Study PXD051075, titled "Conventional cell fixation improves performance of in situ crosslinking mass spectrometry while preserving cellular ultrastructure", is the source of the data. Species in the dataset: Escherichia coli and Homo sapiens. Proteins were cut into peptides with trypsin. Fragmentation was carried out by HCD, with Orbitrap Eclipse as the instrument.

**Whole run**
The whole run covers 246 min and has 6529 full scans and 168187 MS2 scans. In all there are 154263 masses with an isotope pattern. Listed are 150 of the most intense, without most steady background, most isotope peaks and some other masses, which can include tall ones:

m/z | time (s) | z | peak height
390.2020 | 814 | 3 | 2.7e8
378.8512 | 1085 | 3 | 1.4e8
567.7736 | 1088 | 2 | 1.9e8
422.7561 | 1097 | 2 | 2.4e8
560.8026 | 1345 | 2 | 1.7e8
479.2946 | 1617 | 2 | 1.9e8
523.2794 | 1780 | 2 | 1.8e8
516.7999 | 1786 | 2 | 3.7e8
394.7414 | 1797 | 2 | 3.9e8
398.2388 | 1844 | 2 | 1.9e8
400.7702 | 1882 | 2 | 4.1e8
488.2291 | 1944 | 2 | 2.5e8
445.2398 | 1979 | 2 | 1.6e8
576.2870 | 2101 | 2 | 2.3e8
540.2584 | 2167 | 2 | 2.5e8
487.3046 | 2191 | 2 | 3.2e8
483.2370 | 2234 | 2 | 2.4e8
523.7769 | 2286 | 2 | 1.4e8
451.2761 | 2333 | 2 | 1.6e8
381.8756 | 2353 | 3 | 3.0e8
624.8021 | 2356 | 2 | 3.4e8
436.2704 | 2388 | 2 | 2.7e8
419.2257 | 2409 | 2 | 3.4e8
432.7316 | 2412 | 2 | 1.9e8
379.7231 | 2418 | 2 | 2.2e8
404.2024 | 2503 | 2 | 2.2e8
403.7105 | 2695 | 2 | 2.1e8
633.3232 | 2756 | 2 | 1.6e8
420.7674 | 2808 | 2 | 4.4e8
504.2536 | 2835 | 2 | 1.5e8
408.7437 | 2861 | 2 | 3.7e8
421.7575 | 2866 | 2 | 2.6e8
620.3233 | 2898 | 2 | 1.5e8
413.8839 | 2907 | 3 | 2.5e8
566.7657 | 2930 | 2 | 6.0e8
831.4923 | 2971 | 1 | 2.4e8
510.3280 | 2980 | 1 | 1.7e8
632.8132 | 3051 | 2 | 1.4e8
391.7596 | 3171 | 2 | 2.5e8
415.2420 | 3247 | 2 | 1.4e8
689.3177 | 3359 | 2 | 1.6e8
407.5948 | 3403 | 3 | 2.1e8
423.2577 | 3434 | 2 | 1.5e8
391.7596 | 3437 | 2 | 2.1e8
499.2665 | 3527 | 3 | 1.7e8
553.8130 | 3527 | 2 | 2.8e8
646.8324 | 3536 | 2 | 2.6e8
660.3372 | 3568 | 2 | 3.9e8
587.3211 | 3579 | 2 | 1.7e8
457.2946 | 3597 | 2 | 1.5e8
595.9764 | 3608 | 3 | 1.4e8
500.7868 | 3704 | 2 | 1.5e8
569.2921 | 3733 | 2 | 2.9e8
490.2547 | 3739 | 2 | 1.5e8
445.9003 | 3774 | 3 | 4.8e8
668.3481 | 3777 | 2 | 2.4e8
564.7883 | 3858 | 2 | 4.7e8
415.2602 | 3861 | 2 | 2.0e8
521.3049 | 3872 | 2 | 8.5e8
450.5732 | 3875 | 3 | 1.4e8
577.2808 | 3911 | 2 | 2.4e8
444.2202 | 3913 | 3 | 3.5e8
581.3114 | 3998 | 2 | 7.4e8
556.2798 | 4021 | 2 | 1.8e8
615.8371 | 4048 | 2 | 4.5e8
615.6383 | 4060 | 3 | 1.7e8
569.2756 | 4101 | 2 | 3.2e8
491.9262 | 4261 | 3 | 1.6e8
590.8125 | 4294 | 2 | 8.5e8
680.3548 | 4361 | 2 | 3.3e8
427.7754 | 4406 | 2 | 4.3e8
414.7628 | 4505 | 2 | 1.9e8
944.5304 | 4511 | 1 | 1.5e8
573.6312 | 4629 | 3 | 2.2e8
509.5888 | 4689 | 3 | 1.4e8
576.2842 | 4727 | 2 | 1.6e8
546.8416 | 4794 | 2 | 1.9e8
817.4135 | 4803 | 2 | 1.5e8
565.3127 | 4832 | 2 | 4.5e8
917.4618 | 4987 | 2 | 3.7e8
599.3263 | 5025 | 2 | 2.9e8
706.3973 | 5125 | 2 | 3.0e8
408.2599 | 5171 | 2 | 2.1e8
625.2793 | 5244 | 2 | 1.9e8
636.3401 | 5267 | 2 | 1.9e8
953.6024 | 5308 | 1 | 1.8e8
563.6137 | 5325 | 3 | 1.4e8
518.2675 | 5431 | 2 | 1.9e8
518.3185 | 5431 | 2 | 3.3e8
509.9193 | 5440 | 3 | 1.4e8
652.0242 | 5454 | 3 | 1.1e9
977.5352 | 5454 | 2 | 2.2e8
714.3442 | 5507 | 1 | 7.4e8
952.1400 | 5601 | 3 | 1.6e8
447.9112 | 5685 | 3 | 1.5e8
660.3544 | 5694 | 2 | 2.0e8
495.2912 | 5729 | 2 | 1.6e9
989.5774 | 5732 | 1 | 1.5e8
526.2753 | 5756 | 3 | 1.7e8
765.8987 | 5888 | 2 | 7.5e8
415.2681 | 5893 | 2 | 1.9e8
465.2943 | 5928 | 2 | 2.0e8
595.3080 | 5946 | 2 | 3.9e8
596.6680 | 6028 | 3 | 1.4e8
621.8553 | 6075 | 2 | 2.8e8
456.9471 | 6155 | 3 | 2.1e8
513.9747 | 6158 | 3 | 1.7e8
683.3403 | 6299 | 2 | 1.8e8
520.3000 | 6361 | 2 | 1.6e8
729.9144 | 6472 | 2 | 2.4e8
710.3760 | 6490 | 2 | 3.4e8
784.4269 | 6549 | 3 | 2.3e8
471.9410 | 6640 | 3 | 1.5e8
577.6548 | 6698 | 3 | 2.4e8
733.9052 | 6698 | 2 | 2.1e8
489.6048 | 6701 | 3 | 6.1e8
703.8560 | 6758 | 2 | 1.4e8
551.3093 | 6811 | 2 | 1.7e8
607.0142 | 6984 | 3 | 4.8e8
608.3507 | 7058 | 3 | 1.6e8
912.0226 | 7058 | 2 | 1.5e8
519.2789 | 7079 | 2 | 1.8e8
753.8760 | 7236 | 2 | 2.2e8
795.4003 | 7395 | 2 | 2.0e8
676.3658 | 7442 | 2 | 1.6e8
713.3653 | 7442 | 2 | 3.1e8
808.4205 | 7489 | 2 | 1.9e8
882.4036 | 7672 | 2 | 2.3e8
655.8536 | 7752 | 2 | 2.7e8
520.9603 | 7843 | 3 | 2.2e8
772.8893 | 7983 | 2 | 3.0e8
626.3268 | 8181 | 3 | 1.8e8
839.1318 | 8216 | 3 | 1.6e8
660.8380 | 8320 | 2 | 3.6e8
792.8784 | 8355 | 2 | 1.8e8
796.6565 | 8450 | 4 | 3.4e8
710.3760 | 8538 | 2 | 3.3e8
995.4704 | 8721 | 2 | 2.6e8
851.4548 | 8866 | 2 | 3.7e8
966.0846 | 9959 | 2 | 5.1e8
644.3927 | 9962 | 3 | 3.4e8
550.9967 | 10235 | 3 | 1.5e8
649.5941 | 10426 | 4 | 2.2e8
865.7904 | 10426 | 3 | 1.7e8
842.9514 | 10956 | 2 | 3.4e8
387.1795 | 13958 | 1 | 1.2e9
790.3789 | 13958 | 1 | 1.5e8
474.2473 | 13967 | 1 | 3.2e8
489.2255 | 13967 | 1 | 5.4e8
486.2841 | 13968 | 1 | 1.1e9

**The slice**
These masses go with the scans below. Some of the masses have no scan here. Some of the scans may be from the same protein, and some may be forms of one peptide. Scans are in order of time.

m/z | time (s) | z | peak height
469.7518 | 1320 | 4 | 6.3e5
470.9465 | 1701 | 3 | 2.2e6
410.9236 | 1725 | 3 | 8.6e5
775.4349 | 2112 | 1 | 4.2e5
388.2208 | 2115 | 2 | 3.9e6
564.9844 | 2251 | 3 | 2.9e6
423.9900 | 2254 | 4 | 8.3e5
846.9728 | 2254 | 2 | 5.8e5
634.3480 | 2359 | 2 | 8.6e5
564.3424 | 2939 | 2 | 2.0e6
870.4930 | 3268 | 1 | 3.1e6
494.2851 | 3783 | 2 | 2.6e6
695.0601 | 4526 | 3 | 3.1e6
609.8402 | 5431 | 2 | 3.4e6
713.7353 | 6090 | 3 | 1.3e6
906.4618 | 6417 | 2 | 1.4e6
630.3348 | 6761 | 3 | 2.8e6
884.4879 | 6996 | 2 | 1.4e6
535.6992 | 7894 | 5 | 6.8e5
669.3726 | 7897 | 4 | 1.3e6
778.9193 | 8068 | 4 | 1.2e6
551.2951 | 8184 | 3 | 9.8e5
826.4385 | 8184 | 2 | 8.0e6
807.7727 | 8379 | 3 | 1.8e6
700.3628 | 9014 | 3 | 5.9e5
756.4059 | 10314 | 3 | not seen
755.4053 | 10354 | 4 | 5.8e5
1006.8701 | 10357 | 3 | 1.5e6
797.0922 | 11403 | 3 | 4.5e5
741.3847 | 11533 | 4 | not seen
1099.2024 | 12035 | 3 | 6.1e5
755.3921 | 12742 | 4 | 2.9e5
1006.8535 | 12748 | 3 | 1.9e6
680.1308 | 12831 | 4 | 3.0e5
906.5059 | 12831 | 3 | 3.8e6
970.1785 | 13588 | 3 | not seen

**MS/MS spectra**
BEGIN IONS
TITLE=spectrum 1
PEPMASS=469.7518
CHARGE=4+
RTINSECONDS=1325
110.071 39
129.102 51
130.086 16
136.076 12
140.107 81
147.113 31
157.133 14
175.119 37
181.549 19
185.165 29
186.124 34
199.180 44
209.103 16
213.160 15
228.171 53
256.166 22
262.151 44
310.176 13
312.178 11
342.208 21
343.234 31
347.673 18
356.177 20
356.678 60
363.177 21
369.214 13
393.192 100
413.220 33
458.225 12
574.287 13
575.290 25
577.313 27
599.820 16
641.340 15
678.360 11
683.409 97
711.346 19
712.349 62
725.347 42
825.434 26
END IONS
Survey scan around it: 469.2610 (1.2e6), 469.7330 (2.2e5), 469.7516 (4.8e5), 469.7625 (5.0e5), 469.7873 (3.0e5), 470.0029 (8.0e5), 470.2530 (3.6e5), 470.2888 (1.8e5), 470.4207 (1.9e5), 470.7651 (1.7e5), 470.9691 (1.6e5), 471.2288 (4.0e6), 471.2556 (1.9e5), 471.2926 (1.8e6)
Annotated peaks:
- 393.19: y3
- 262.15: y2
- 110.07: imm(H)
- 175.12: y1
- 185.17: a2
- 577.31: y4
- 599.82: b12++
- 213.16: b2
- 641.34: b13-H2O++
- 678.36: y5
Call: VIAHGKDHPTAATK(+56.03)MSR
P(correct): 0.40

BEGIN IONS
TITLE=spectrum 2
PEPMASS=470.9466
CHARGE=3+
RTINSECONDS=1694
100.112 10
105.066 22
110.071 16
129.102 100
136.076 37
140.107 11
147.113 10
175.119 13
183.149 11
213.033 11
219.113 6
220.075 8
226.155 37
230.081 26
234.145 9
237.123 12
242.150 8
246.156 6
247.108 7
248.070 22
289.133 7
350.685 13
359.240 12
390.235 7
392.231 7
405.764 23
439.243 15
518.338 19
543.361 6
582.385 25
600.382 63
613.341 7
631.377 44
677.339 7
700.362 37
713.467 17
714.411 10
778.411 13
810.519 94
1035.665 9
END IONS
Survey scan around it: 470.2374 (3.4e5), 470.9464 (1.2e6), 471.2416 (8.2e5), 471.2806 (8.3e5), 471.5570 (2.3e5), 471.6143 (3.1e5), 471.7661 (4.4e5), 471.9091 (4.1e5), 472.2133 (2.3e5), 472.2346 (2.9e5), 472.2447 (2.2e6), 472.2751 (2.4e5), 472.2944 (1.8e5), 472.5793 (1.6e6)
Annotated peaks:
- 810.52: y7
- 600.38: y5
- 582.39: y10++
- 405.76: y7++
- 248.07: b2
- 518.34: y9++
- 713.47: y6
- 175.12: y1
- 359.24: y3
- 1035.67: y9
- 220.08: a2
- 246.16: y2
- 543.36: y4
Call: SC(+57.02)KPKPIGK(+56.03)LAR
P(correct): 0.90

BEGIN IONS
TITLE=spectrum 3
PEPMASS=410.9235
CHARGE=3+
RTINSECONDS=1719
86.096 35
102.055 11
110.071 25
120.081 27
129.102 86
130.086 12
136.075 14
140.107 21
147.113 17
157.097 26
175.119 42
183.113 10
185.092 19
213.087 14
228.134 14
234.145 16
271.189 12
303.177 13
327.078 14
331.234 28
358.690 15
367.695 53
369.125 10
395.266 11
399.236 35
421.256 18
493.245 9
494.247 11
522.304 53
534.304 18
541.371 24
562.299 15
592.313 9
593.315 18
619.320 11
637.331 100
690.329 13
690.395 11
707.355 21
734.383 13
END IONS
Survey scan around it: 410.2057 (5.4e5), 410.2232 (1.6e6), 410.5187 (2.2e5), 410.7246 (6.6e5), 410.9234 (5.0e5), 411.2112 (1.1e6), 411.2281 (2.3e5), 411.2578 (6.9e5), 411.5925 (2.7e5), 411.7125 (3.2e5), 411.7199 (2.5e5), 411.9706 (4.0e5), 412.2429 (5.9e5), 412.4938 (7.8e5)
Annotated peaks:
- 129.10: y1-H2O
- 86.10: imm(L/I)
- 399.24: b3
- 331.23: y2
- 541.37: y4
- 534.30: a4
- 147.11: y1
- 562.30: b4
- 136.08: imm(Y)
- 130.09: y1-NH3
- 271.19: y4++
- 102.06: imm(E)
- 690.40: b5
- 395.27: internal PIK(+56.03)
Call: RLEYKPIK(+56.03)K
P(correct): 0.90

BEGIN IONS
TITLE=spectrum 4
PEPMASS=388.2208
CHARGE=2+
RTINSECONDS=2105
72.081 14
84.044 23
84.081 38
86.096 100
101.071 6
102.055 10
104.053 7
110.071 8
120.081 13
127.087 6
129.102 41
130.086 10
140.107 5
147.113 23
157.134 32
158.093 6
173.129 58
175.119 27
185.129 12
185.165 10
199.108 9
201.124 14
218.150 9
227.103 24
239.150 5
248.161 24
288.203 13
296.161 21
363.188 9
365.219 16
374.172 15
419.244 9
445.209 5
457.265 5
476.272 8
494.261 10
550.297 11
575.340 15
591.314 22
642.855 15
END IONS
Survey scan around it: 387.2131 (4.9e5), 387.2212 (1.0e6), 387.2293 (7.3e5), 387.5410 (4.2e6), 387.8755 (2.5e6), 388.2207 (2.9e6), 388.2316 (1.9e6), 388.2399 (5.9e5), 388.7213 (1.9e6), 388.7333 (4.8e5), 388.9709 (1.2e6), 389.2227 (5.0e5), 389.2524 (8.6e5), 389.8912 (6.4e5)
Annotated peaks:
- 86.10: imm(L/I)
- 129.10: y1-H2O
- 84.08: imm(K-NH3)
- 157.13: a2
- 84.04: imm(E-H2O)
- 147.11: y1
- 591.31: y5
- 296.16: y5++
- 365.22: y3
- 374.17: internal PEF
- 201.12: y2-NH3
- 120.08: imm(F)
- 185.13: b2
- 102.06: imm(E)
- 130.09: y1-NH3
- 494.26: y4
- 218.15: y2
- 445.21: internal APEF
Call: LAPEFAK
P(correct): 0.99

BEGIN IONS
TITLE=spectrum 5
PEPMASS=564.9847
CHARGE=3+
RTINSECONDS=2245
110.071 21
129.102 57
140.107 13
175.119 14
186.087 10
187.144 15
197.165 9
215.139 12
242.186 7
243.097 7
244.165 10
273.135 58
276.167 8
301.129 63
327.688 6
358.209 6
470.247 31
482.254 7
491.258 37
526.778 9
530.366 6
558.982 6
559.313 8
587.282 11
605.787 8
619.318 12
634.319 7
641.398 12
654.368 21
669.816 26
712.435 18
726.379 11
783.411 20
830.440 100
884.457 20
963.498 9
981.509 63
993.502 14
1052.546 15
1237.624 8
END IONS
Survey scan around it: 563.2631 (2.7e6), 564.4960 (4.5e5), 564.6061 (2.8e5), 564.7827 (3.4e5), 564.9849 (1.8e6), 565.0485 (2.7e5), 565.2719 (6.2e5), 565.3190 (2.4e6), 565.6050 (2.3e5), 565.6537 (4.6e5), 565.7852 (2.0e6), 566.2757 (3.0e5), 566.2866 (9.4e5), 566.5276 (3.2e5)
Annotated peaks:
- 981.51: y8
- 491.26: y8++
- 470.25: y4
- 654.37: y5
- 110.07: imm(H)
- 884.46: y7
- 783.41: y6
- 712.44: b7
- 187.14: internal IT-CO
- 1052.55: y9
- 175.12: y1
- 215.14: internal IT
- 641.40: b6
- 619.32: y11++
- 726.38: y13++
- 186.09: internal GQ
- 963.50: y8-H2O
- 526.78: y9++
- 1237.62: y11
- 276.17: y2
- 559.31: precursor-NH3+++
- 242.19: b2
- 482.25: y8-H2O++
- 558.98: precursor-H2O+++
- 327.69: y5++
Call: KITIGQAPTEK(+56.03)GHTR
P(correct): 0.90

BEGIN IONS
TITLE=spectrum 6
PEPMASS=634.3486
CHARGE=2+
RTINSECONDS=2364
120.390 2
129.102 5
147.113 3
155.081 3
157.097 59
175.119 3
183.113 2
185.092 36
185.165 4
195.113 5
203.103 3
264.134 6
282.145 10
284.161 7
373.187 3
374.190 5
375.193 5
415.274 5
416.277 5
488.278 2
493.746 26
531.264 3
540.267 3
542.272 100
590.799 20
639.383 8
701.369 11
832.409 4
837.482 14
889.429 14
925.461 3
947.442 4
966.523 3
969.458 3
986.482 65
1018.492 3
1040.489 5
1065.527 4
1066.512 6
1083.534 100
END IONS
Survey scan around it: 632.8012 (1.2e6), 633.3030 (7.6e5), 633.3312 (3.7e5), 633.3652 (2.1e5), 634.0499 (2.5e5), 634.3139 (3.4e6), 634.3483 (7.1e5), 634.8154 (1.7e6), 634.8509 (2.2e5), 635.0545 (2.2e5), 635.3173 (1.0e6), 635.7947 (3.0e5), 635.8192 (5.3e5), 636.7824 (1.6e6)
Annotated peaks:
- 185.09: b2-H2O
- 837.48: y8
- 639.38: y6
- 284.16: b3-H2O
- 129.10: y1-H2O
- 147.11: y1
- 203.10: b2
- 966.52: y9
Call: TTVEPTPGK(+56.03)GPK
P(correct): 0.35

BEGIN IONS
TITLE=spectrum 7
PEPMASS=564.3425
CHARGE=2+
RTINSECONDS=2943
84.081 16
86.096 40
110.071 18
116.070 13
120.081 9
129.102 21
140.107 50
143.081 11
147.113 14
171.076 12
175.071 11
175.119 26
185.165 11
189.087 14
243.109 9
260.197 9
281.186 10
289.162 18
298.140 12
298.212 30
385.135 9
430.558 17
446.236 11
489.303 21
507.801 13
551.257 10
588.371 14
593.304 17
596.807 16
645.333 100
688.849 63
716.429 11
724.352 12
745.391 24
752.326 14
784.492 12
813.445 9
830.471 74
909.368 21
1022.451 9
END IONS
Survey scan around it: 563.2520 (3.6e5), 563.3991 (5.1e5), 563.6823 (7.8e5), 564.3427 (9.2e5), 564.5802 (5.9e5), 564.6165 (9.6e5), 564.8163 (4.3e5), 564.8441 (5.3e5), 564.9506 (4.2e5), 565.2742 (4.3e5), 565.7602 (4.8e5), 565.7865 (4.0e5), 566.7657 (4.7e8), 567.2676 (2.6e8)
Annotated peaks:
- 830.47: y7
- 86.10: imm(L/I)
- 298.21: b2
- 489.30: y4
- 129.10: y1-H2O
- 84.08: imm(K-NH3)
- 147.11: y1
- 588.37: y5
- 507.80: y8++
- 716.43: y6
- 281.19: b2-NH3
- 813.45: y7-NH3
- 260.20: y2
Call: LK(+56.03)NQVTQLK
P(correct): 0.90

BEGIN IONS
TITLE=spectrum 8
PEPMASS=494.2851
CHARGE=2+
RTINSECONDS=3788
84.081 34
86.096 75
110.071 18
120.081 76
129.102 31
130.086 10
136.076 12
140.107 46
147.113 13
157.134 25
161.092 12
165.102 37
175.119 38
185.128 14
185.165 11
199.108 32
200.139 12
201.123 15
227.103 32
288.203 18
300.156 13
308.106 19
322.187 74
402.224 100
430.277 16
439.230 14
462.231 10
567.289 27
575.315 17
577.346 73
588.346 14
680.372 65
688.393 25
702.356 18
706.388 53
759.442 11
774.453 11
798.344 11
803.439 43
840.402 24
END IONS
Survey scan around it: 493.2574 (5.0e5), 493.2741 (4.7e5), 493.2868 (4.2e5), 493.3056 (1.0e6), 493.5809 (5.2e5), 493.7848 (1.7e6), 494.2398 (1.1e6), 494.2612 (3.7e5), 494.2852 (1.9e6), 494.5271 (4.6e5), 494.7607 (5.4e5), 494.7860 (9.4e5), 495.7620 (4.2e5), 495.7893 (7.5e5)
Compared with scan 4, the neutral mass is about 212.13 Da heavier. The peaks in common include that scan's b2. Moved by the same mass, divided by the ion's charge: that scan's y2 to 430.28 (y3 here), y3 to 577.35 (y4 here), y4 to 706.39 (y5 here), y5 to 803.44 (y6 here), y5++ to 402.22 (y6++ here).
Annotated peaks:
- 402.22: y6++
- 120.08: imm(F)
- 86.10: imm(L/I)
- 577.35: y4
- 706.39: y5
- 803.44: y6
- 175.12: y1
- 227.10: internal PE
- 199.11: internal PE-CO
- 157.13: a2
- 430.28: y3
- 185.13: b2
Call: LAPEFAK(+56.03)R
P(correct): 0.90

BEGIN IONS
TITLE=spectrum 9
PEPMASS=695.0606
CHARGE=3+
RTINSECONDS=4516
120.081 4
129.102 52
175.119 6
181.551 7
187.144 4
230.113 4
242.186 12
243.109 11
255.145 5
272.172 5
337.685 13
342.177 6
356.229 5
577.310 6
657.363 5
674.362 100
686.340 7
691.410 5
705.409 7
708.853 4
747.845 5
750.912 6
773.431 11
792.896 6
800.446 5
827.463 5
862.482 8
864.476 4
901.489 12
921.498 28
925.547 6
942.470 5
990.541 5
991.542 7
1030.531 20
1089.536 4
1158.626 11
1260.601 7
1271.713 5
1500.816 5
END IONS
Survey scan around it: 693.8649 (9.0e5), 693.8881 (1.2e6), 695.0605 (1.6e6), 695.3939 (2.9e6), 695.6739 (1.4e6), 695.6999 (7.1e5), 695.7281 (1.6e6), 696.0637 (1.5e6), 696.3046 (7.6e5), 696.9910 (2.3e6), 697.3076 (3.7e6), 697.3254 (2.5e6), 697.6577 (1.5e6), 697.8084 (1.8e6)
Annotated peaks:
- 674.36: y6
- 921.50: y16++
- 1030.53: y9
- 337.69: y6++
- 242.19: b2
- 901.49: y8
- 1158.63: y10
- 243.11: internal NQ
- 773.43: y7
- 705.41: b12++
- 925.55: b8
- 577.31: y5
- 175.12: y1
- 342.18: internal NQV
- 750.91: y13++
- 657.36: y17+++
- 1271.71: y11
- 255.15: y2-NH3
- 1500.82: y13
- 272.17: y2
- 800.45: y14++
- 356.23: b3
- 864.48: y15++
- 120.08: imm(F)
- 230.11: internal TQ
Call: LKNQVTQLKEQVPGFTPR
P(correct): 0.99

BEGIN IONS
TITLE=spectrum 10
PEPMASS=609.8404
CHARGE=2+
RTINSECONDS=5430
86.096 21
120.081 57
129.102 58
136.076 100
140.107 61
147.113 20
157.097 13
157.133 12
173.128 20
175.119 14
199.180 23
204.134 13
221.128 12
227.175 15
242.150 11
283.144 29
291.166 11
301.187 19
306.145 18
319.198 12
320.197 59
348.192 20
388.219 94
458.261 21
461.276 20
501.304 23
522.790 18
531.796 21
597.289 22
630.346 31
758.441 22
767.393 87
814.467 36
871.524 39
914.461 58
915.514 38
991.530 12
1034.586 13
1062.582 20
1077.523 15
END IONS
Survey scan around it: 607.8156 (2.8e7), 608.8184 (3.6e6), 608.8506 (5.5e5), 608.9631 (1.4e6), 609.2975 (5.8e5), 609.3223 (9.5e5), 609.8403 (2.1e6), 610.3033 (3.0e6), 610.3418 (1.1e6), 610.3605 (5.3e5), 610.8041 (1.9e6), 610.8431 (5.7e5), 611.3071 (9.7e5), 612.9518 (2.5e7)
Annotated peaks:
- 388.22: y4
- 129.10: a2
- 120.08: imm(F)
- 915.51: y8
- 814.47: y7
- 630.35: y6
- 501.30: y5
- 531.80: y9++
- 86.10: imm(L/I)
- 458.26: y8++
- 1062.58: y9
- 147.11: y1
- 348.19: internal VFT
- 522.79: y9-H2O++
- 204.13: y2
- 157.10: b2
- 242.15: y5-H2O++
- 291.17: y3
Call: GVFTK(+56.03)ELPSGK
P(correct): 0.90

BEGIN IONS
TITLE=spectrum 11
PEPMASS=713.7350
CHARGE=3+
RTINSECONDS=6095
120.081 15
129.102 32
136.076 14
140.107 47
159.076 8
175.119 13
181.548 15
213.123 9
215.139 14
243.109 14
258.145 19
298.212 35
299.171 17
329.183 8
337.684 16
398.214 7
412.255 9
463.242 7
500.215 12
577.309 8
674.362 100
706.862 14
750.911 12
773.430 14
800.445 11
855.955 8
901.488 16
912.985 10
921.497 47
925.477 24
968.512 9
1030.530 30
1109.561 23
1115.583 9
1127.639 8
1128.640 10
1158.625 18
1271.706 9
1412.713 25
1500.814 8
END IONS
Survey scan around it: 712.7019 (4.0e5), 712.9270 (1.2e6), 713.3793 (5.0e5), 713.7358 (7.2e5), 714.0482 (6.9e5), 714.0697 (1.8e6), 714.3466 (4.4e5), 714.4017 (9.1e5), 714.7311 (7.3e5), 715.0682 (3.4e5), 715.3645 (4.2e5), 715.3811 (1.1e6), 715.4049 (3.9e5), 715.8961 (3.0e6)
Against scan 9, this peptide measures about 56.02 Da heavier. Recurring here: that scan's y8, y9, y10, y11, y13, y13++, y14++ and y16++. Shifted by that mass: scan 9's b2 to 298.21, b3 to 412.26.
Annotated peaks:
- 674.36: y6
- 921.50: y16++
- 298.21: b2
- 1030.53: y9
- 258.15: internal KE
- 1158.63: y10
- 299.17: internal K(+56.03)N
- 337.68: y6++
- 901.49: y8
- 120.08: imm(F)
- 773.43: y7
- 243.11: internal NQ
- 175.12: y1
- 750.91: y13++
- 800.45: y14++
- 912.99: y16-NH3++
- 1271.71: y11
- 412.26: b3
- 329.18: internal QVT
- 577.31: y5
- 855.96: y15-NH3++
- 1500.81: y13
Call: LK(+56.03)NQVTQLKEQVPGFTPR
P(correct): 0.90

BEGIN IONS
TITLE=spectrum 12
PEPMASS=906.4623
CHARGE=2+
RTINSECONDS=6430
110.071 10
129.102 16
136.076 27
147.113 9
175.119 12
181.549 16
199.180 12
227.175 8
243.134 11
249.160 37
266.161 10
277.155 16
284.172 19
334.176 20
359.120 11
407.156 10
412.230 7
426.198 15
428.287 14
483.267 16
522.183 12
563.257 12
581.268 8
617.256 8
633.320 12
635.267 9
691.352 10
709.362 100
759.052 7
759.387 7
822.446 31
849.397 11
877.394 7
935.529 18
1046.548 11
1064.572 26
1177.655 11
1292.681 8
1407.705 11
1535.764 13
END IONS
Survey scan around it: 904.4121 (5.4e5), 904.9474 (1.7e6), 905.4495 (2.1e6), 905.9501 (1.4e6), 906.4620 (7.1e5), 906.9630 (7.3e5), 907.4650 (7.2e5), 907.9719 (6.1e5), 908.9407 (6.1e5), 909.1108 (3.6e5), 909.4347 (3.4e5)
Annotated peaks:
- 709.36: y6
- 249.16: a2
- 822.45: y7
- 136.08: imm(Y)
- 1064.57: y9
- 334.18: b3
- 284.17: y2
- 935.53: y8
- 129.10: y1-H2O
- 277.16: b2
- 483.27: y4
- 426.20: internal PEAQ
- 1535.76: y14
- 563.26: internal PEAQH
- 199.18: internal LL-CO
- 1177.66: y10
- 359.12: internal GADD
- 849.40: a8
- 1407.71: y12
- 243.13: internal IE
- 407.16: internal YGAD
- 110.07: imm(H)
- 266.16: y2-H2O
- 691.35: y6-H2O
- 635.27: b6
- 147.11: y1
- 617.26: b6-H2O
- 1292.68: y11
- 227.18: internal LL
- 412.23: y3
- 759.39: y14-H2O++
- 877.39: b8
Call: IYGADDIELLPEAQHK
P(correct): 0.99

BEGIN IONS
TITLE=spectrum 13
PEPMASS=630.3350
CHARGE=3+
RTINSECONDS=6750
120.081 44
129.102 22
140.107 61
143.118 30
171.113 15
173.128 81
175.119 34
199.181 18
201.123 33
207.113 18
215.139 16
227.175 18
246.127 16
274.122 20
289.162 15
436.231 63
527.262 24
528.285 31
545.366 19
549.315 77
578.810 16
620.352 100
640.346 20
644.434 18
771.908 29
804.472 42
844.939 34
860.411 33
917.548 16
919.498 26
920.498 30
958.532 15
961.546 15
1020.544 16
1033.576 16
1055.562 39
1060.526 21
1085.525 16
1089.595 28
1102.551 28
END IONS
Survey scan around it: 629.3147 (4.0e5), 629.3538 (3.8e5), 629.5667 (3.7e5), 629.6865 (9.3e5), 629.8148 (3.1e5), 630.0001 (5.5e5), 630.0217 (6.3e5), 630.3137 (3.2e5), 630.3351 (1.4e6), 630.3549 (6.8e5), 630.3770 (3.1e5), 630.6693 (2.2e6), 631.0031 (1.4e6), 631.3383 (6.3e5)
Annotated peaks:
- 620.35: y5
- 549.32: y4
- 436.23: y3
- 120.08: imm(F)
- 804.47: y6
- 175.12: y1
- 920.50: y7 isotope
- 919.50: y7
- 527.26: b4
- 640.35: b5
- 1085.53: b9
- 1020.54: y8
- 289.16: y2
Call: IFHELTQTDK(+56.03)ALFNR
P(correct): 0.90

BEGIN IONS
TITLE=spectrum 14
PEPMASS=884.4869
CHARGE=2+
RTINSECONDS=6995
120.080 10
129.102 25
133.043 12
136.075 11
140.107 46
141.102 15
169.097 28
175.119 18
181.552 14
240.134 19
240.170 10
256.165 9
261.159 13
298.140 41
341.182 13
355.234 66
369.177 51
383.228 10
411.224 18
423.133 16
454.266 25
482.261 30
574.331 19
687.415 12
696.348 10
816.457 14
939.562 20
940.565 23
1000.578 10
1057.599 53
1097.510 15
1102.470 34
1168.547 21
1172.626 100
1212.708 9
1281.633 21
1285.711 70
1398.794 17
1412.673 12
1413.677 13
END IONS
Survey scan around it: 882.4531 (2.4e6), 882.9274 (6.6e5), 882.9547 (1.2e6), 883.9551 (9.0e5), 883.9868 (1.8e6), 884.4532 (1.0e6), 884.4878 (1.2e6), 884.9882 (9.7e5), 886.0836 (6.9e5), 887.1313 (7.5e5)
Annotated peaks:
- 369.18: b4
- 298.14: internal PAE
- 482.26: b5
- 169.10: b2
- 454.27: a5
- 574.33: y5
- 240.13: b3
- 175.12: y1
- 411.22: internal PAEI
- 141.10: a2
- 816.46: y7
- 341.18: a4
- 687.42: y6
Call: APAEILNGK(+58.01)EISAQIR
P(correct): 0.70

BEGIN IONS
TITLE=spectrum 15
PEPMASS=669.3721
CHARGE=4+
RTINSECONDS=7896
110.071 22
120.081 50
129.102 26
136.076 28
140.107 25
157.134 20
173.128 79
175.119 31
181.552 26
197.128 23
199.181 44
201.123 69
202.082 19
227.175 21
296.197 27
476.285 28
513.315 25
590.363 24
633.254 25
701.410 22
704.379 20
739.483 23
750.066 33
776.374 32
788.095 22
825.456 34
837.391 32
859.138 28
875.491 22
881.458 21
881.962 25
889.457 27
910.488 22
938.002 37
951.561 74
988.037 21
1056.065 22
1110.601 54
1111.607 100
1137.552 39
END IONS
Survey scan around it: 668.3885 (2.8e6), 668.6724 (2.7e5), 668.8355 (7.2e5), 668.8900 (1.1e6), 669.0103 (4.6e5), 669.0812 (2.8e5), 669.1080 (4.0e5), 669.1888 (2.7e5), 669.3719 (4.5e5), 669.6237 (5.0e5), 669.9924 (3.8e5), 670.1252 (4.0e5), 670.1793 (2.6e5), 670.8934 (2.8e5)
Annotated peaks:
- 173.13: a2
- 951.56: y8
- 201.12: b2
- 199.18: internal LL-CO
- 938.00: y16++
- 825.46: y21+++
- 750.07: y19+++
- 175.12: y1
- 476.29: y8++
- 859.14: y22+++
- 296.20: b3-H2O
- 881.96: y15++ isotope
- 513.32: y4
- 739.48: y6
- 1056.07: y18++
- 701.41: b6
- 110.07: imm(H)
- 881.46: y15++
- 227.18: internal LL
- 704.38: y18+++
Call: VTLLHHVLEEAEKSHPDLLQLPR
P(correct): 0.99

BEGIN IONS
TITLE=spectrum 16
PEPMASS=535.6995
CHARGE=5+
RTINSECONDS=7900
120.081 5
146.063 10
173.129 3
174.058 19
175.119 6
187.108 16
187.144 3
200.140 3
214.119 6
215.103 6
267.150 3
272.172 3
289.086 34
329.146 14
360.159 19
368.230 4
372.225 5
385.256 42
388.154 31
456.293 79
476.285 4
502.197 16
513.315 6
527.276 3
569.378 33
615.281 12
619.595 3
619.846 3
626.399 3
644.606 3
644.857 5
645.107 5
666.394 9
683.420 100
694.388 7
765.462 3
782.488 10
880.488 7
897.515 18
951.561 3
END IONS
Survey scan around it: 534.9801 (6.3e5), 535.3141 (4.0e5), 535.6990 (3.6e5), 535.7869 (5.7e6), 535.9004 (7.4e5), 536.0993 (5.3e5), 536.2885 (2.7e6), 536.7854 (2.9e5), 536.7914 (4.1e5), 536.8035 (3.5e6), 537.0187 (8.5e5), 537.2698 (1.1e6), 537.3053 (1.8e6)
The same neutral mass as scan 15, at another charge and at about the same time. Shared peaks include that scan's y1, y4, y8 and y8++.
Annotated peaks:
- 385.26: y3
- 513.32: y4
- 175.12: y1
- 476.29: y8++
- 368.23: y3-NH3
- 951.56: y8
- 272.17: y2
- 626.40: y5
- 173.13: a2
Call: VTLLHHVLEEAEKSHPDLLQLPR
P(correct): 0.90

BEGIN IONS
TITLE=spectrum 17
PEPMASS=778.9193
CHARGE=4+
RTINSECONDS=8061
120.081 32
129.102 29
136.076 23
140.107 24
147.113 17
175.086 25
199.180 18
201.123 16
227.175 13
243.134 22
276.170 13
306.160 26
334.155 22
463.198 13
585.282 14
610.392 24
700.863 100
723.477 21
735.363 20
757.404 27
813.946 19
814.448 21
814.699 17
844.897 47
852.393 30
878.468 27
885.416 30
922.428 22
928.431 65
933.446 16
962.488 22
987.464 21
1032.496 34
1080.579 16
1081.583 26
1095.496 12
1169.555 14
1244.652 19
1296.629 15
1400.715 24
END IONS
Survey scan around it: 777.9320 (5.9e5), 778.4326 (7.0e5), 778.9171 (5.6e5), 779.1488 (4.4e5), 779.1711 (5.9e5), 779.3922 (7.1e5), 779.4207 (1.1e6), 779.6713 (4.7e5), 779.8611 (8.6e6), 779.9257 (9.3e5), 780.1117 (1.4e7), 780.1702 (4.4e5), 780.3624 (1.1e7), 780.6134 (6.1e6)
Annotated peaks:
- 700.86: y12++
- 129.10: y1-H2O
- 878.47: y15++
- 757.40: y13++
- 610.39: b5
- 1400.72: y12
- 136.08: imm(Y)
- 723.48: b6
- 814.45: y14++ isotope
- 1244.65: b11
- 813.95: y14++
- 199.18: a2
- 147.11: y1
- 227.18: b2
Call: IIAQK(+56.03)IYGADDIELLPEAQHKAEVYTK
P(correct): 0.35

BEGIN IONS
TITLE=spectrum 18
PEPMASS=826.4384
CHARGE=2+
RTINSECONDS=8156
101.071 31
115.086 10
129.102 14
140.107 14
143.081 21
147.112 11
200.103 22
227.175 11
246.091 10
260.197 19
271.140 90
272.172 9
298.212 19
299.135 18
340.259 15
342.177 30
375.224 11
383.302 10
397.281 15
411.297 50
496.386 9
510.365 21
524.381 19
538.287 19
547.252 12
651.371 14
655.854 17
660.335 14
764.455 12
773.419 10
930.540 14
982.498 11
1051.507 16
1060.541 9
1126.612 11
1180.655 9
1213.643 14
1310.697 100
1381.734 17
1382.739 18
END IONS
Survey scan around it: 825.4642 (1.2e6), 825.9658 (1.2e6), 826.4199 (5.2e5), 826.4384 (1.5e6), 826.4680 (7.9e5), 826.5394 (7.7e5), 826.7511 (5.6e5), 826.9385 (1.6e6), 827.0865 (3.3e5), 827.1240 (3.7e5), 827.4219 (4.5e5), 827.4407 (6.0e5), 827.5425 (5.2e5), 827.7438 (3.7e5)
Annotated peaks:
- 1310.70: y11
- 271.14: b3
- 101.07: imm(Q)
- 342.18: b4
- 200.10: internal AQ
- 143.08: b2
- 260.20: y2
- 538.29: y4
- 1382.74: y12 isotope
- 1381.73: y12
- 655.85: y11++
- 651.37: y5
- 660.34: internal PSSFQL
- 129.10: y1-H2O
- 1213.64: y10
- 764.46: y6
- 547.25: internal PSSFQ
- 375.22: y3
- 227.18: internal LL
- 147.11: y1
- 1126.61: y9
- 115.09: a2
Call: AAQAPSSFQLLYDLK
P(correct): 0.99

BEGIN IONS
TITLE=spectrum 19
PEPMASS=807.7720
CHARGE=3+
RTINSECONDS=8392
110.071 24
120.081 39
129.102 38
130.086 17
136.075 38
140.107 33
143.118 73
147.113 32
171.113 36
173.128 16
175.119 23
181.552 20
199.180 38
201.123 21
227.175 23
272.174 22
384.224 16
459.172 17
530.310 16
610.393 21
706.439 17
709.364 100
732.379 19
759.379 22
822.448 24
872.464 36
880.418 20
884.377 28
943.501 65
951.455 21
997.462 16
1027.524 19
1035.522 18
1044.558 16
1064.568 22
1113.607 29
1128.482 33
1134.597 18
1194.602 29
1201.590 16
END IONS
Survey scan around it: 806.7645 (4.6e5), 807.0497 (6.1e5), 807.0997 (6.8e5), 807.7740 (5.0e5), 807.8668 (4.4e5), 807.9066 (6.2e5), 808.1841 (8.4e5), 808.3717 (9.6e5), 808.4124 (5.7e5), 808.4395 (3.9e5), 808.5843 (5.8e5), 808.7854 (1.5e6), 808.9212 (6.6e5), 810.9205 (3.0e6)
Annotated peaks:
- 709.36: y6
- 136.08: imm(Y)
- 199.18: a2
- 129.10: y1-H2O
- 147.11: y1
- 110.07: imm(H)
- 822.45: y7
- 227.18: b2
- 759.38: y14-H2O++
- 1064.57: y9
- 610.39: b5
- 732.38: y19+++
- 130.09: y1-NH3
- 384.22: internal AQK(+56.03)
Call: IIAQK(+56.03)IYGADDIELLPEAQHK
P(correct): 0.40

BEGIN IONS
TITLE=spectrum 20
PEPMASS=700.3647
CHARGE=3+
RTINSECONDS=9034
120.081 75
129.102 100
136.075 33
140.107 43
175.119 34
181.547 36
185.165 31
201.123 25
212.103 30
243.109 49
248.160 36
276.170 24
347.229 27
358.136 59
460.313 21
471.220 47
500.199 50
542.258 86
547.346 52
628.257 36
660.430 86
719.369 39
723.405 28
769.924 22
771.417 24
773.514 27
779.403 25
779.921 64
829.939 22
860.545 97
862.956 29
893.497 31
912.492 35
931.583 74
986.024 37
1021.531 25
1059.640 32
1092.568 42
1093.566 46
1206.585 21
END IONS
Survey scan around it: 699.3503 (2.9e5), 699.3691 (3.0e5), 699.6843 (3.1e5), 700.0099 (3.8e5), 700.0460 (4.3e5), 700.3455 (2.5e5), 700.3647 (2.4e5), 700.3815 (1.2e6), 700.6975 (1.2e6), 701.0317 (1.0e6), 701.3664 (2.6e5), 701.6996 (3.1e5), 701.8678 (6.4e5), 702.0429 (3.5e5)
Annotated peaks:
- 120.08: imm(F)
- 719.37: y7
- 175.12: y1
- 212.10: b3
- 723.41: b8
- 1206.59: y11
Call: PGGLLLGDVAPNFEAN(+0.98)TTVGR
P(correct): 0.60

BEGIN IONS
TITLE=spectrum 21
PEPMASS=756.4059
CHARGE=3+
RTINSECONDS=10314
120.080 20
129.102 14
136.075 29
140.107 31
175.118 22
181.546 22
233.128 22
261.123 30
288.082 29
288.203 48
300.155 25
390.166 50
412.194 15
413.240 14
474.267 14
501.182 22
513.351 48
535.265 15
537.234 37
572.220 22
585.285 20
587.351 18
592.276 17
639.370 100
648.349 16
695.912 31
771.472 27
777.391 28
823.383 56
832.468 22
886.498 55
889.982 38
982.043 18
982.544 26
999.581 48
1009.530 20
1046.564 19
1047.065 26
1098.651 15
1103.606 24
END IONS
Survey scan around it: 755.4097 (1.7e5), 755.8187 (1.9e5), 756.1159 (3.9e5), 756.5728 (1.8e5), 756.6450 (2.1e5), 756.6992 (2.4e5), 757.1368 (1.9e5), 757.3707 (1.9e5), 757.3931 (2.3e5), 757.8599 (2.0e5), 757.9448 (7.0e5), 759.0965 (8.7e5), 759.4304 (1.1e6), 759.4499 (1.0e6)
Annotated peaks:
- 886.50: y8
- 288.20: y2
- 999.58: y9
- 771.47: y7
- 300.16: internal IDA
- 175.12: y1
- 585.29: b10++
- 1009.53: b9
- 587.35: y5
- 1098.65: y10
- 413.24: internal IDAL
- 474.27: y4
Call: KGPGK(+56.03)QEEVC(+57.02)VIDALLADIR
P(correct): 0.15
Could also be: K(+56.03)GPGKQEEVC(+57.02)VIDALLADIR 0.10
Too few site-determining ions to place the modification firmly.

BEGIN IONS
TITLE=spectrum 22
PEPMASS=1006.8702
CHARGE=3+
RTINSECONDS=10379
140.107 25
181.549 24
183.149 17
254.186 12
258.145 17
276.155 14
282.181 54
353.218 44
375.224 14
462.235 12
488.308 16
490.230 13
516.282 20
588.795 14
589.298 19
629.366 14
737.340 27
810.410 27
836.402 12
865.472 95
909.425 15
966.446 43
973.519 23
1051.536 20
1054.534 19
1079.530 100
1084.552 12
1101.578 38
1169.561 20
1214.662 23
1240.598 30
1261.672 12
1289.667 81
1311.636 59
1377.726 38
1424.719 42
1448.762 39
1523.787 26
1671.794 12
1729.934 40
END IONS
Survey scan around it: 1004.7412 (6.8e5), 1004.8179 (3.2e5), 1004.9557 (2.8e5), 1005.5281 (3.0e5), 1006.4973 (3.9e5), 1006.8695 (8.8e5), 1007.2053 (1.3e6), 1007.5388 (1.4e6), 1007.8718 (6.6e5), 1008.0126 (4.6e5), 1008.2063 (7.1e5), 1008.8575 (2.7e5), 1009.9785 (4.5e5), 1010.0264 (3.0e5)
Annotated peaks:
- 1079.53: b12
- 865.47: y14++
- 1289.67: b14
- 282.18: internal PK(+56.03)
- 353.22: internal PK(+56.03)A
- 966.45: b11
- 1729.93: y14
- 1448.76: y12
- 1101.58: y9
- 1377.73: y11
- 737.34: b8
- 973.52: y8
- 1214.66: y10
- 1051.54: a12
- 516.28: internal PK(+56.03)AY
- 589.30: b13++ isotope
- 258.15: y2-H2O
- 488.31: y4
- 909.43: b10
- 588.80: b13++
- 375.22: y3
- 276.16: y2
- 629.37: internal PK(+56.03)AYI
- 1261.67: a14
- 254.19: internal PK(+56.03)-CO
- 1084.55: y9-NH3
Call: MHGGGPTVTAGLPLPK(+56.03)AYIQENLELVEK
P(correct): 0.90

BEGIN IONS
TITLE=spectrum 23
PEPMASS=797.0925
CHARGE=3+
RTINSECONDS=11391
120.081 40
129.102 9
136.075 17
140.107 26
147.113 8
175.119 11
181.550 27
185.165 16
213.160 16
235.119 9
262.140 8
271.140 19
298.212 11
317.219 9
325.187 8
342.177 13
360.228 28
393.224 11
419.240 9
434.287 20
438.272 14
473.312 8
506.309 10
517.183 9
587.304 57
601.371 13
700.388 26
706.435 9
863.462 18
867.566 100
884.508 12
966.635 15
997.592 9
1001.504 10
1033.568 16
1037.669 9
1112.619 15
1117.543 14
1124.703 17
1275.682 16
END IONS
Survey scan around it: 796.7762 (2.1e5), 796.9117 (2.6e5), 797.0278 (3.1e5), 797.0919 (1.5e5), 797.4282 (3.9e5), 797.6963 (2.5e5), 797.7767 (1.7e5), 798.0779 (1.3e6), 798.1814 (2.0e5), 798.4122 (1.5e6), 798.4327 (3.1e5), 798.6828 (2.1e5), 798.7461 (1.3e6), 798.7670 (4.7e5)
Against scan 18, this peptide measures about 737.39 Da heavier. Shared peaks include that scan's b3, b4 and y1. Moved by the same mass: scan 18's y2 to 997.59 (y8 here), y3 to 1112.62 (y9 here), y4 to 1275.68 (y10 here).
Annotated peaks:
- 587.30: y5
- 120.08: imm(F)
- 700.39: y6
- 271.14: b3
- 136.08: imm(Y)
- 1275.68: y10
- 1112.62: y9
- 342.18: b4
- 884.51: y7
- 1001.50: b10
- 997.59: y8
- 129.10: y1-H2O
- 147.11: y1
- 262.14: y2
Call: AAQAPSSFQLLYDLK(+56.03)LPVEDK
P(correct): 0.90

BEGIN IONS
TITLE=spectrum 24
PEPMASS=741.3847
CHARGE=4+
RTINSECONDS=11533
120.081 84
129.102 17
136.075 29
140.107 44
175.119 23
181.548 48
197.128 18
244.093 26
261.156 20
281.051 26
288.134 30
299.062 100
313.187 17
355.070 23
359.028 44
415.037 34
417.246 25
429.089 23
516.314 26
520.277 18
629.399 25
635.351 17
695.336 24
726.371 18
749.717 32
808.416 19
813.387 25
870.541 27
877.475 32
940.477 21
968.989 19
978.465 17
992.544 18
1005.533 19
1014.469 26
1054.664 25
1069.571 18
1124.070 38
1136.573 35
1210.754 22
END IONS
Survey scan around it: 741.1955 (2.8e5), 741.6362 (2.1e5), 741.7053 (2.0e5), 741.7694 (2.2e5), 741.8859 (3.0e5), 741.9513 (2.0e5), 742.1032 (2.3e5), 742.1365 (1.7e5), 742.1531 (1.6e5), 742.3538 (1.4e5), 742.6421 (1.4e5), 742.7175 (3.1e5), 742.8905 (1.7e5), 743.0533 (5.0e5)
Annotated peaks:
- 120.08: imm(F)
- 1124.07: y22++
- 1136.57: y10
- 749.72: y22+++
- 877.48: y8
- 288.13: b3-H2O
- 175.12: y1
- 940.48: y17++
- 968.99: y18++
- 1005.53: y9
- 520.28: b5
- 726.37: y13++
Call: ASFITPVPGGVGPMTVAMLMQSTVESAKR
P(correct): 0.90

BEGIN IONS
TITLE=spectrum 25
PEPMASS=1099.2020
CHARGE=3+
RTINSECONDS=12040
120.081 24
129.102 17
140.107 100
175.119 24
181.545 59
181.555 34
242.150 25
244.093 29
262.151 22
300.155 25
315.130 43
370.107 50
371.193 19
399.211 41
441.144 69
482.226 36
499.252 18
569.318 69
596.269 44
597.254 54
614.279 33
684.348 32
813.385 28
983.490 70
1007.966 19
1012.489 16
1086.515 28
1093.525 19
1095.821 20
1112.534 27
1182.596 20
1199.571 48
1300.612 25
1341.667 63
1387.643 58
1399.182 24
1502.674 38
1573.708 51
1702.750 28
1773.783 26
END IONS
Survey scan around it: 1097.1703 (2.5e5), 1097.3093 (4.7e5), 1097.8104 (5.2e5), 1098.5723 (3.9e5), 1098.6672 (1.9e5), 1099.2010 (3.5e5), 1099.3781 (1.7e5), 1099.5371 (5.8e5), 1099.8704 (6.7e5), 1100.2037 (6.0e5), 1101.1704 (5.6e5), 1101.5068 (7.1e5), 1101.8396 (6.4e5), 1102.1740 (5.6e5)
Annotated peaks:
- 983.49: y9
- 569.32: y5
- 1341.67: y26++
- 1387.64: y13
- 597.25: b5-NH3
- 1573.71: y15
- 1199.57: y11
- 596.27: b5-H2O
- 315.13: b3
- 399.21: y3
- 1502.67: y14
- 482.23: b4-NH3
- 614.28: b5
- 684.35: y6
- 244.09: b2
- 813.39: y7
- 1702.75: y16
- 1112.53: y10
- 1773.78: y17
- 1300.61: y12
- 242.15: internal LQ
- 300.16: internal K(+56.03)D
- 1399.18: y27++
- 175.12: y1
- 262.15: y2
- 1182.60: b11
- 371.19: internal DAK(+56.03)
- 1007.97: y19++
- 1093.53: precursor-NH3+++
- 499.25: b4
- 1012.49: b9
Call: QDAK(+56.03)DPTSLLGVLQAEADSTSEGLEDAVHSR
P(correct): 0.90

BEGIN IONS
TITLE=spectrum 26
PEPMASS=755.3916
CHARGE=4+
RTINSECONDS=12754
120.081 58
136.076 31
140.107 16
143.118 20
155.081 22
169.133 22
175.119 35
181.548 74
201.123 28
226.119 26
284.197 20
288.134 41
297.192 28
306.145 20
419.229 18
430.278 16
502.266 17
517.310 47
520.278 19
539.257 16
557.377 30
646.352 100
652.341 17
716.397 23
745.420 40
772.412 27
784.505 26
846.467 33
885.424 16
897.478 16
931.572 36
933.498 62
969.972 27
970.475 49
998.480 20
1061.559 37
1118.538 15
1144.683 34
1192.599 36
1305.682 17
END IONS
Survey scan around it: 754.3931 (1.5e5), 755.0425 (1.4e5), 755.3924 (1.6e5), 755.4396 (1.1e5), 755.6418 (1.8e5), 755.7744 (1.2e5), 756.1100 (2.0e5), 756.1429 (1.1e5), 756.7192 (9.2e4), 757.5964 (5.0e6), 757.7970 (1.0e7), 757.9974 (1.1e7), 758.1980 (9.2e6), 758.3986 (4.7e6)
Against scan 24, this peptide measures about 56.03 Da heavier. Recurring here: scan 24's b5 and y1. Moved by the same mass: scan 24's y8 to 933.50, y9 to 1061.56, y10 to 1192.60.
Annotated peaks:
- 646.35: y5
- 933.50: y8
- 120.08: imm(F)
- 517.31: y4
- 288.13: b3-H2O
- 745.42: y6
- 1061.56: y9
- 1192.60: y10
- 175.12: y1
- 846.47: y7
- 201.12: internal TV
- 716.40: b7
- 155.08: internal PG
- 306.15: b3
- 520.28: b5
- 419.23: b4
- 502.27: b5-H2O
- 1305.68: y11
- 430.28: y3
Call: ASFITPVPGGVGPMTVAMLMQSTVESAK(+56.03)R
P(correct): 0.90

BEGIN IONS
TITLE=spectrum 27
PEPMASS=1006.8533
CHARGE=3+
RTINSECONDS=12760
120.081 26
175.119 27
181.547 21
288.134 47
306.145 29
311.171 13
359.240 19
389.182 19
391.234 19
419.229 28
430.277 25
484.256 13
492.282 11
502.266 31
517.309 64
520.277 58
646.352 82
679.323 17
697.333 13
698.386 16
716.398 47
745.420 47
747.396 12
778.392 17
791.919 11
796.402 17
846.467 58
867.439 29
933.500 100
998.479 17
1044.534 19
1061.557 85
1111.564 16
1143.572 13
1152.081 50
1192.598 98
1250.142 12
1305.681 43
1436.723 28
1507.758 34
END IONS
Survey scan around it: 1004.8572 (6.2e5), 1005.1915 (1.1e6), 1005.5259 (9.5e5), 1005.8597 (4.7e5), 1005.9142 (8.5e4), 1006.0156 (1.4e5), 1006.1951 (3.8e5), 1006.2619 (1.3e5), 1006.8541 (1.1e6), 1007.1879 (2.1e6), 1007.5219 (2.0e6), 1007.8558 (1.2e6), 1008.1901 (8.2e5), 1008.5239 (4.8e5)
Same neutral mass as scan 26, in a different charge state and at about the same time. Recurring here: that scan's y4, y5, y6, y7, y8, y9, y10 and y11.
Annotated peaks:
- 933.50: y8
- 1192.60: y10
- 1061.56: y9
- 646.35: y5
- 517.31: y4
- 520.28: b5
- 846.47: y7
- 1152.08: y22++
- 288.13: b3-H2O
- 716.40: b7
- 745.42: y6
- 1305.68: y11
- 1507.76: y13
- 502.27: b5-H2O
- 306.15: b3
- 1436.72: y12
- 419.23: b4
- 175.12: y1
- 120.08: imm(F)
- 430.28: y3
- 391.23: a4
- 1044.53: y9-NH3
- 359.24: y2
- 698.39: b7-H2O
- 1143.57: y22-NH3++
- 311.17: internal VPGG
- 1250.14: y24++
- 492.28: a5
Call: ASFITPVPGGVGPMTVAMLMQSTVESAK(+56.03)R
P(correct): 0.90

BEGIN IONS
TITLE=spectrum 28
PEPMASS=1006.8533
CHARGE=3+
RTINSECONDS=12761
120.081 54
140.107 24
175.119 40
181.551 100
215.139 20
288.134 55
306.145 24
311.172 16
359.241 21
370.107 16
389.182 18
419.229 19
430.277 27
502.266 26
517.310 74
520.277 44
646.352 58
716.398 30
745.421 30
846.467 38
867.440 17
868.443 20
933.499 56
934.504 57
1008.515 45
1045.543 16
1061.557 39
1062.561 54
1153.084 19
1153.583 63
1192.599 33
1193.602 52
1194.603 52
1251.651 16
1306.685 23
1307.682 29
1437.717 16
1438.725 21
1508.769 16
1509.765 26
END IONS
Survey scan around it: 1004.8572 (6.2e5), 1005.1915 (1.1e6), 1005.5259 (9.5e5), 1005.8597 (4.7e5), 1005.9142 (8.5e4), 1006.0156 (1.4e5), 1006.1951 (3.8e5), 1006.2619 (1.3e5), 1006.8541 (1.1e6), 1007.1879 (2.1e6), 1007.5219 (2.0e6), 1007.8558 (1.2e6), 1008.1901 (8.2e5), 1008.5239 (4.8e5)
The same precursor as scan 27 and at about the same time. Recurring here: that scan's y3, y4, y5, y6, y7, y8, y9 and y10.
Annotated peaks:
- 517.31: y4
- 646.35: y5
- 934.50: y8 isotope
- 933.50: y8
- 288.13: b3-H2O
- 120.08: imm(F)
- 520.28: b5
- 175.12: y1
- 1061.56: y9
- 846.47: y7
- 1192.60: y10
- 716.40: b7
- 745.42: y6
- 430.28: y3
- 502.27: b5-H2O
- 306.15: b3
- 359.24: y2
- 215.14: internal IT
- 419.23: b4
- 311.17: internal VPGG
Call: ASFITPVPGGVGPMTVAMLMQSTVESAK(+56.03)R
P(correct): 0.90

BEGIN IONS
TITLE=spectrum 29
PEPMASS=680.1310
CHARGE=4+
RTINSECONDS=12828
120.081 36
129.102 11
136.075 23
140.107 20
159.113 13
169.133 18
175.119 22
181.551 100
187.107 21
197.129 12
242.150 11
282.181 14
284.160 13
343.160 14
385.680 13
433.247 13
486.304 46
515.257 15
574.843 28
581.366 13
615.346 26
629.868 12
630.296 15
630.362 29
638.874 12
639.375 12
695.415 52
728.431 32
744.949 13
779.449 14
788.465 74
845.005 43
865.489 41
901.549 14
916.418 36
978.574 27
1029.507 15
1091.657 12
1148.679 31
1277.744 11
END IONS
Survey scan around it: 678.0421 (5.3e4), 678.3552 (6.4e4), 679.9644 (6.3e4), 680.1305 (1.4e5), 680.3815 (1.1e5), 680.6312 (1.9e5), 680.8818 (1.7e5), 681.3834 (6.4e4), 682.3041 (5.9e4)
Annotated peaks:
- 788.47: y14++
- 695.42: y12++
- 486.30: y4
- 845.01: y15++
- 865.49: y7
- 916.42: b9
- 728.43: y6
- 1148.68: y10
- 630.36: y11-NH3++
- 574.84: y10++
- 978.57: y8
- 615.35: y5
- 175.12: y1
- 187.11: b2
- 169.13: internal PV-CO
- 1029.51: b10
- 630.30: b6
- 901.55: y16++
- 159.11: a2
- 744.95: y13++
- 284.16: internal SPV
- 433.25: y7++
- 1091.66: y9
- 197.13: internal PV
- 639.38: y11++ isotope
- 629.87: y11-H2O++
- 638.87: y11++
- 242.15: internal QL
Call: VSC(+57.02)SPVSAQLLSVLQGLLHLEPTLR
P(correct): 0.99

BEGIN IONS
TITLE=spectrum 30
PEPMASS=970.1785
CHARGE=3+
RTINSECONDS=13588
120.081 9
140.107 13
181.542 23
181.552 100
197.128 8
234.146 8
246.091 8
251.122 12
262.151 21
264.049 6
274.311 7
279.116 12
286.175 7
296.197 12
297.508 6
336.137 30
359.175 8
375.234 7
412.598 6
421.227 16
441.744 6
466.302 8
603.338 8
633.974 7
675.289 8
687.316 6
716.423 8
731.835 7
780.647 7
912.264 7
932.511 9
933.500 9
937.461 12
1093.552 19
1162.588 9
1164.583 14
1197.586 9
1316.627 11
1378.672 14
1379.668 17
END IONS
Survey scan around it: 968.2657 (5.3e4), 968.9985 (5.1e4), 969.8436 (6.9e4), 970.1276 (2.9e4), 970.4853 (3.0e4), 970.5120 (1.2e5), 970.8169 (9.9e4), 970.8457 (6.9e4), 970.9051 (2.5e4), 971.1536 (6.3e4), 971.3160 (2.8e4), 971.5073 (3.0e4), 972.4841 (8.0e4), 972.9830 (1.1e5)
Annotated peaks:
- 336.14: b3
- 262.15: y2
- 1379.67: y12 isotope
- 1378.67: y12
- 279.12: b2
- 251.12: a2
- 296.20: internal PVV
- 120.08: imm(F)
- 932.51: y8
- 1162.59: y10
- 716.42: y6
- 603.34: y5
- 466.30: internal PVVVA
- 375.23: y3
Call: MFGIPVVVAVNAFK(+56.03)TDTESELDLISR picked at isotope +1
P(correct): 0.40

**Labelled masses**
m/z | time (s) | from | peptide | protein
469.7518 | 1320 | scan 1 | VIAHGKDHPTAATK(+56.03)MSR (only a guess) | PC, if the peptide is right
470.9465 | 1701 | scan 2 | SC(+57.02)KPKPIGK(+56.03)LAR | MTHFD1
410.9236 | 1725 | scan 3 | RLEYKPIK(+56.03)K | PC
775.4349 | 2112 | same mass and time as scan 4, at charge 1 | LAPEFAK | PRDX6
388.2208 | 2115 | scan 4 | LAPEFAK | PRDX6
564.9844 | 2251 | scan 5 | KITIGQAPTEK(+56.03)GHTR | MTHFD1
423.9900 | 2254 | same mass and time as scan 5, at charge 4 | KITIGQAPTEK(+56.03)GHTR | MTHFD1
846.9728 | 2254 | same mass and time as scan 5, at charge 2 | KITIGQAPTEK(+56.03)GHTR | MTHFD1
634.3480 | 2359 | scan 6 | TTVEPTPGK(+56.03)GPK (only a guess) | EML4, if the peptide is right
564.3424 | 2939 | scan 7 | LK(+56.03)NQVTQLK | MTHFD1
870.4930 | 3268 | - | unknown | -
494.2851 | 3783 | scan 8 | LAPEFAK(+56.03)R | PRDX6
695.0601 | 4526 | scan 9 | LKNQVTQLKEQVPGFTPR | MTHFD1
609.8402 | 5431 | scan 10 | GVFTK(+56.03)ELPSGK | PRDX6
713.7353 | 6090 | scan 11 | LK(+56.03)NQVTQLKEQVPGFTPR | MTHFD1
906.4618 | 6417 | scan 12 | IYGADDIELLPEAQHK | MTHFD1
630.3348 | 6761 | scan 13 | IFHELTQTDK(+56.03)ALFNR | MTHFD1
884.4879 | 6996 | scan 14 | APAEILNGK(+58.01)EISAQIR (uncertain) | MTHFD1, if the peptide is right
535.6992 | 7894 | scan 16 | VTLLHHVLEEAEKSHPDLLQLPR | INF2
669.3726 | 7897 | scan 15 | VTLLHHVLEEAEKSHPDLLQLPR | INF2
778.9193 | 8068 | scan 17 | IIAQK(+56.03)IYGADDIELLPEAQHKAEVYTK (only a guess) | MTHFD1, if the peptide is right
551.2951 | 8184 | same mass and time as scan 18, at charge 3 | AAQAPSSFQLLYDLK | MTHFD1
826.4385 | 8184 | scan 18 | AAQAPSSFQLLYDLK | MTHFD1
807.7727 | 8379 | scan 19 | IIAQK(+56.03)IYGADDIELLPEAQHK (only a guess) | MTHFD1, if the peptide is right
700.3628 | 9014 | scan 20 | PGGLLLGDVAPNFEAN(+0.98)TTVGR (uncertain) | PRDX6, if the peptide is right
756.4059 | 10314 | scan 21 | KGPGK(+56.03)QEEVC(+57.02)VIDALLADIR (only a guess) | INF2, if the peptide is right
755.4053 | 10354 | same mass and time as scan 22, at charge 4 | MHGGGPTVTAGLPLPK(+56.03)AYIQENLELVEK | MTHFD1
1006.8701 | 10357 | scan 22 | MHGGGPTVTAGLPLPK(+56.03)AYIQENLELVEK | MTHFD1
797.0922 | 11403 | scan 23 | AAQAPSSFQLLYDLK(+56.03)LPVEDK | MTHFD1
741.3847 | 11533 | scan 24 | ASFITPVPGGVGPMTVAMLMQSTVESAKR | MTHFD1
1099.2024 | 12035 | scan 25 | QDAK(+56.03)DPTSLLGVLQAEADSTSEGLEDAVHSR | INF2
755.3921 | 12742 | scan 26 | ASFITPVPGGVGPMTVAMLMQSTVESAK(+56.03)R | MTHFD1
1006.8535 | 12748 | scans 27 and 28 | ASFITPVPGGVGPMTVAMLMQSTVESAK(+56.03)R | MTHFD1
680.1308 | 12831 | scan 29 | VSC(+57.02)SPVSAQLLSVLQGLLHLEPTLR | INF2
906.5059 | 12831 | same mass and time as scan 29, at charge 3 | VSC(+57.02)SPVSAQLLSVLQGLLHLEPTLR | INF2
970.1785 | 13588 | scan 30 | MFGIPVVVAVNAFK(+56.03)TDTESELDLISR picked at isotope +1 (only a guess) | MTHFD1, if the peptide is right

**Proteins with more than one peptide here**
- Scans 2, 5, 7, 9, 11, 12, 13, 18, 22, 23, 24, 26, 27 and 28: 10 peptides of C-1-tetrahydrofolate synthase, cytoplasmic (MTHFD1, P11586). These scans cover residues 20-37, 265-293, 325-336, 464-478, 543-557, 706-733, 805-825 and 833-848 of its 935 residues. Scans 14, 17, 19 and 30 may belong here too.
- Scans 4, 8 and 10: 3 peptides of Peroxiredoxin-6 (PRDX6, P30041). These scans cover residues 57-64 and 205-215 of its 224 residues. Scan 20 may belong here too.
- Scans 15, 16, 25 and 29: 3 peptides of Inverted formin-2 (INF2, Q27J81). These scans cover residues 282-306, 798-820 and 1129-1159 of its 1249 residues. Scan 21 may belong here too.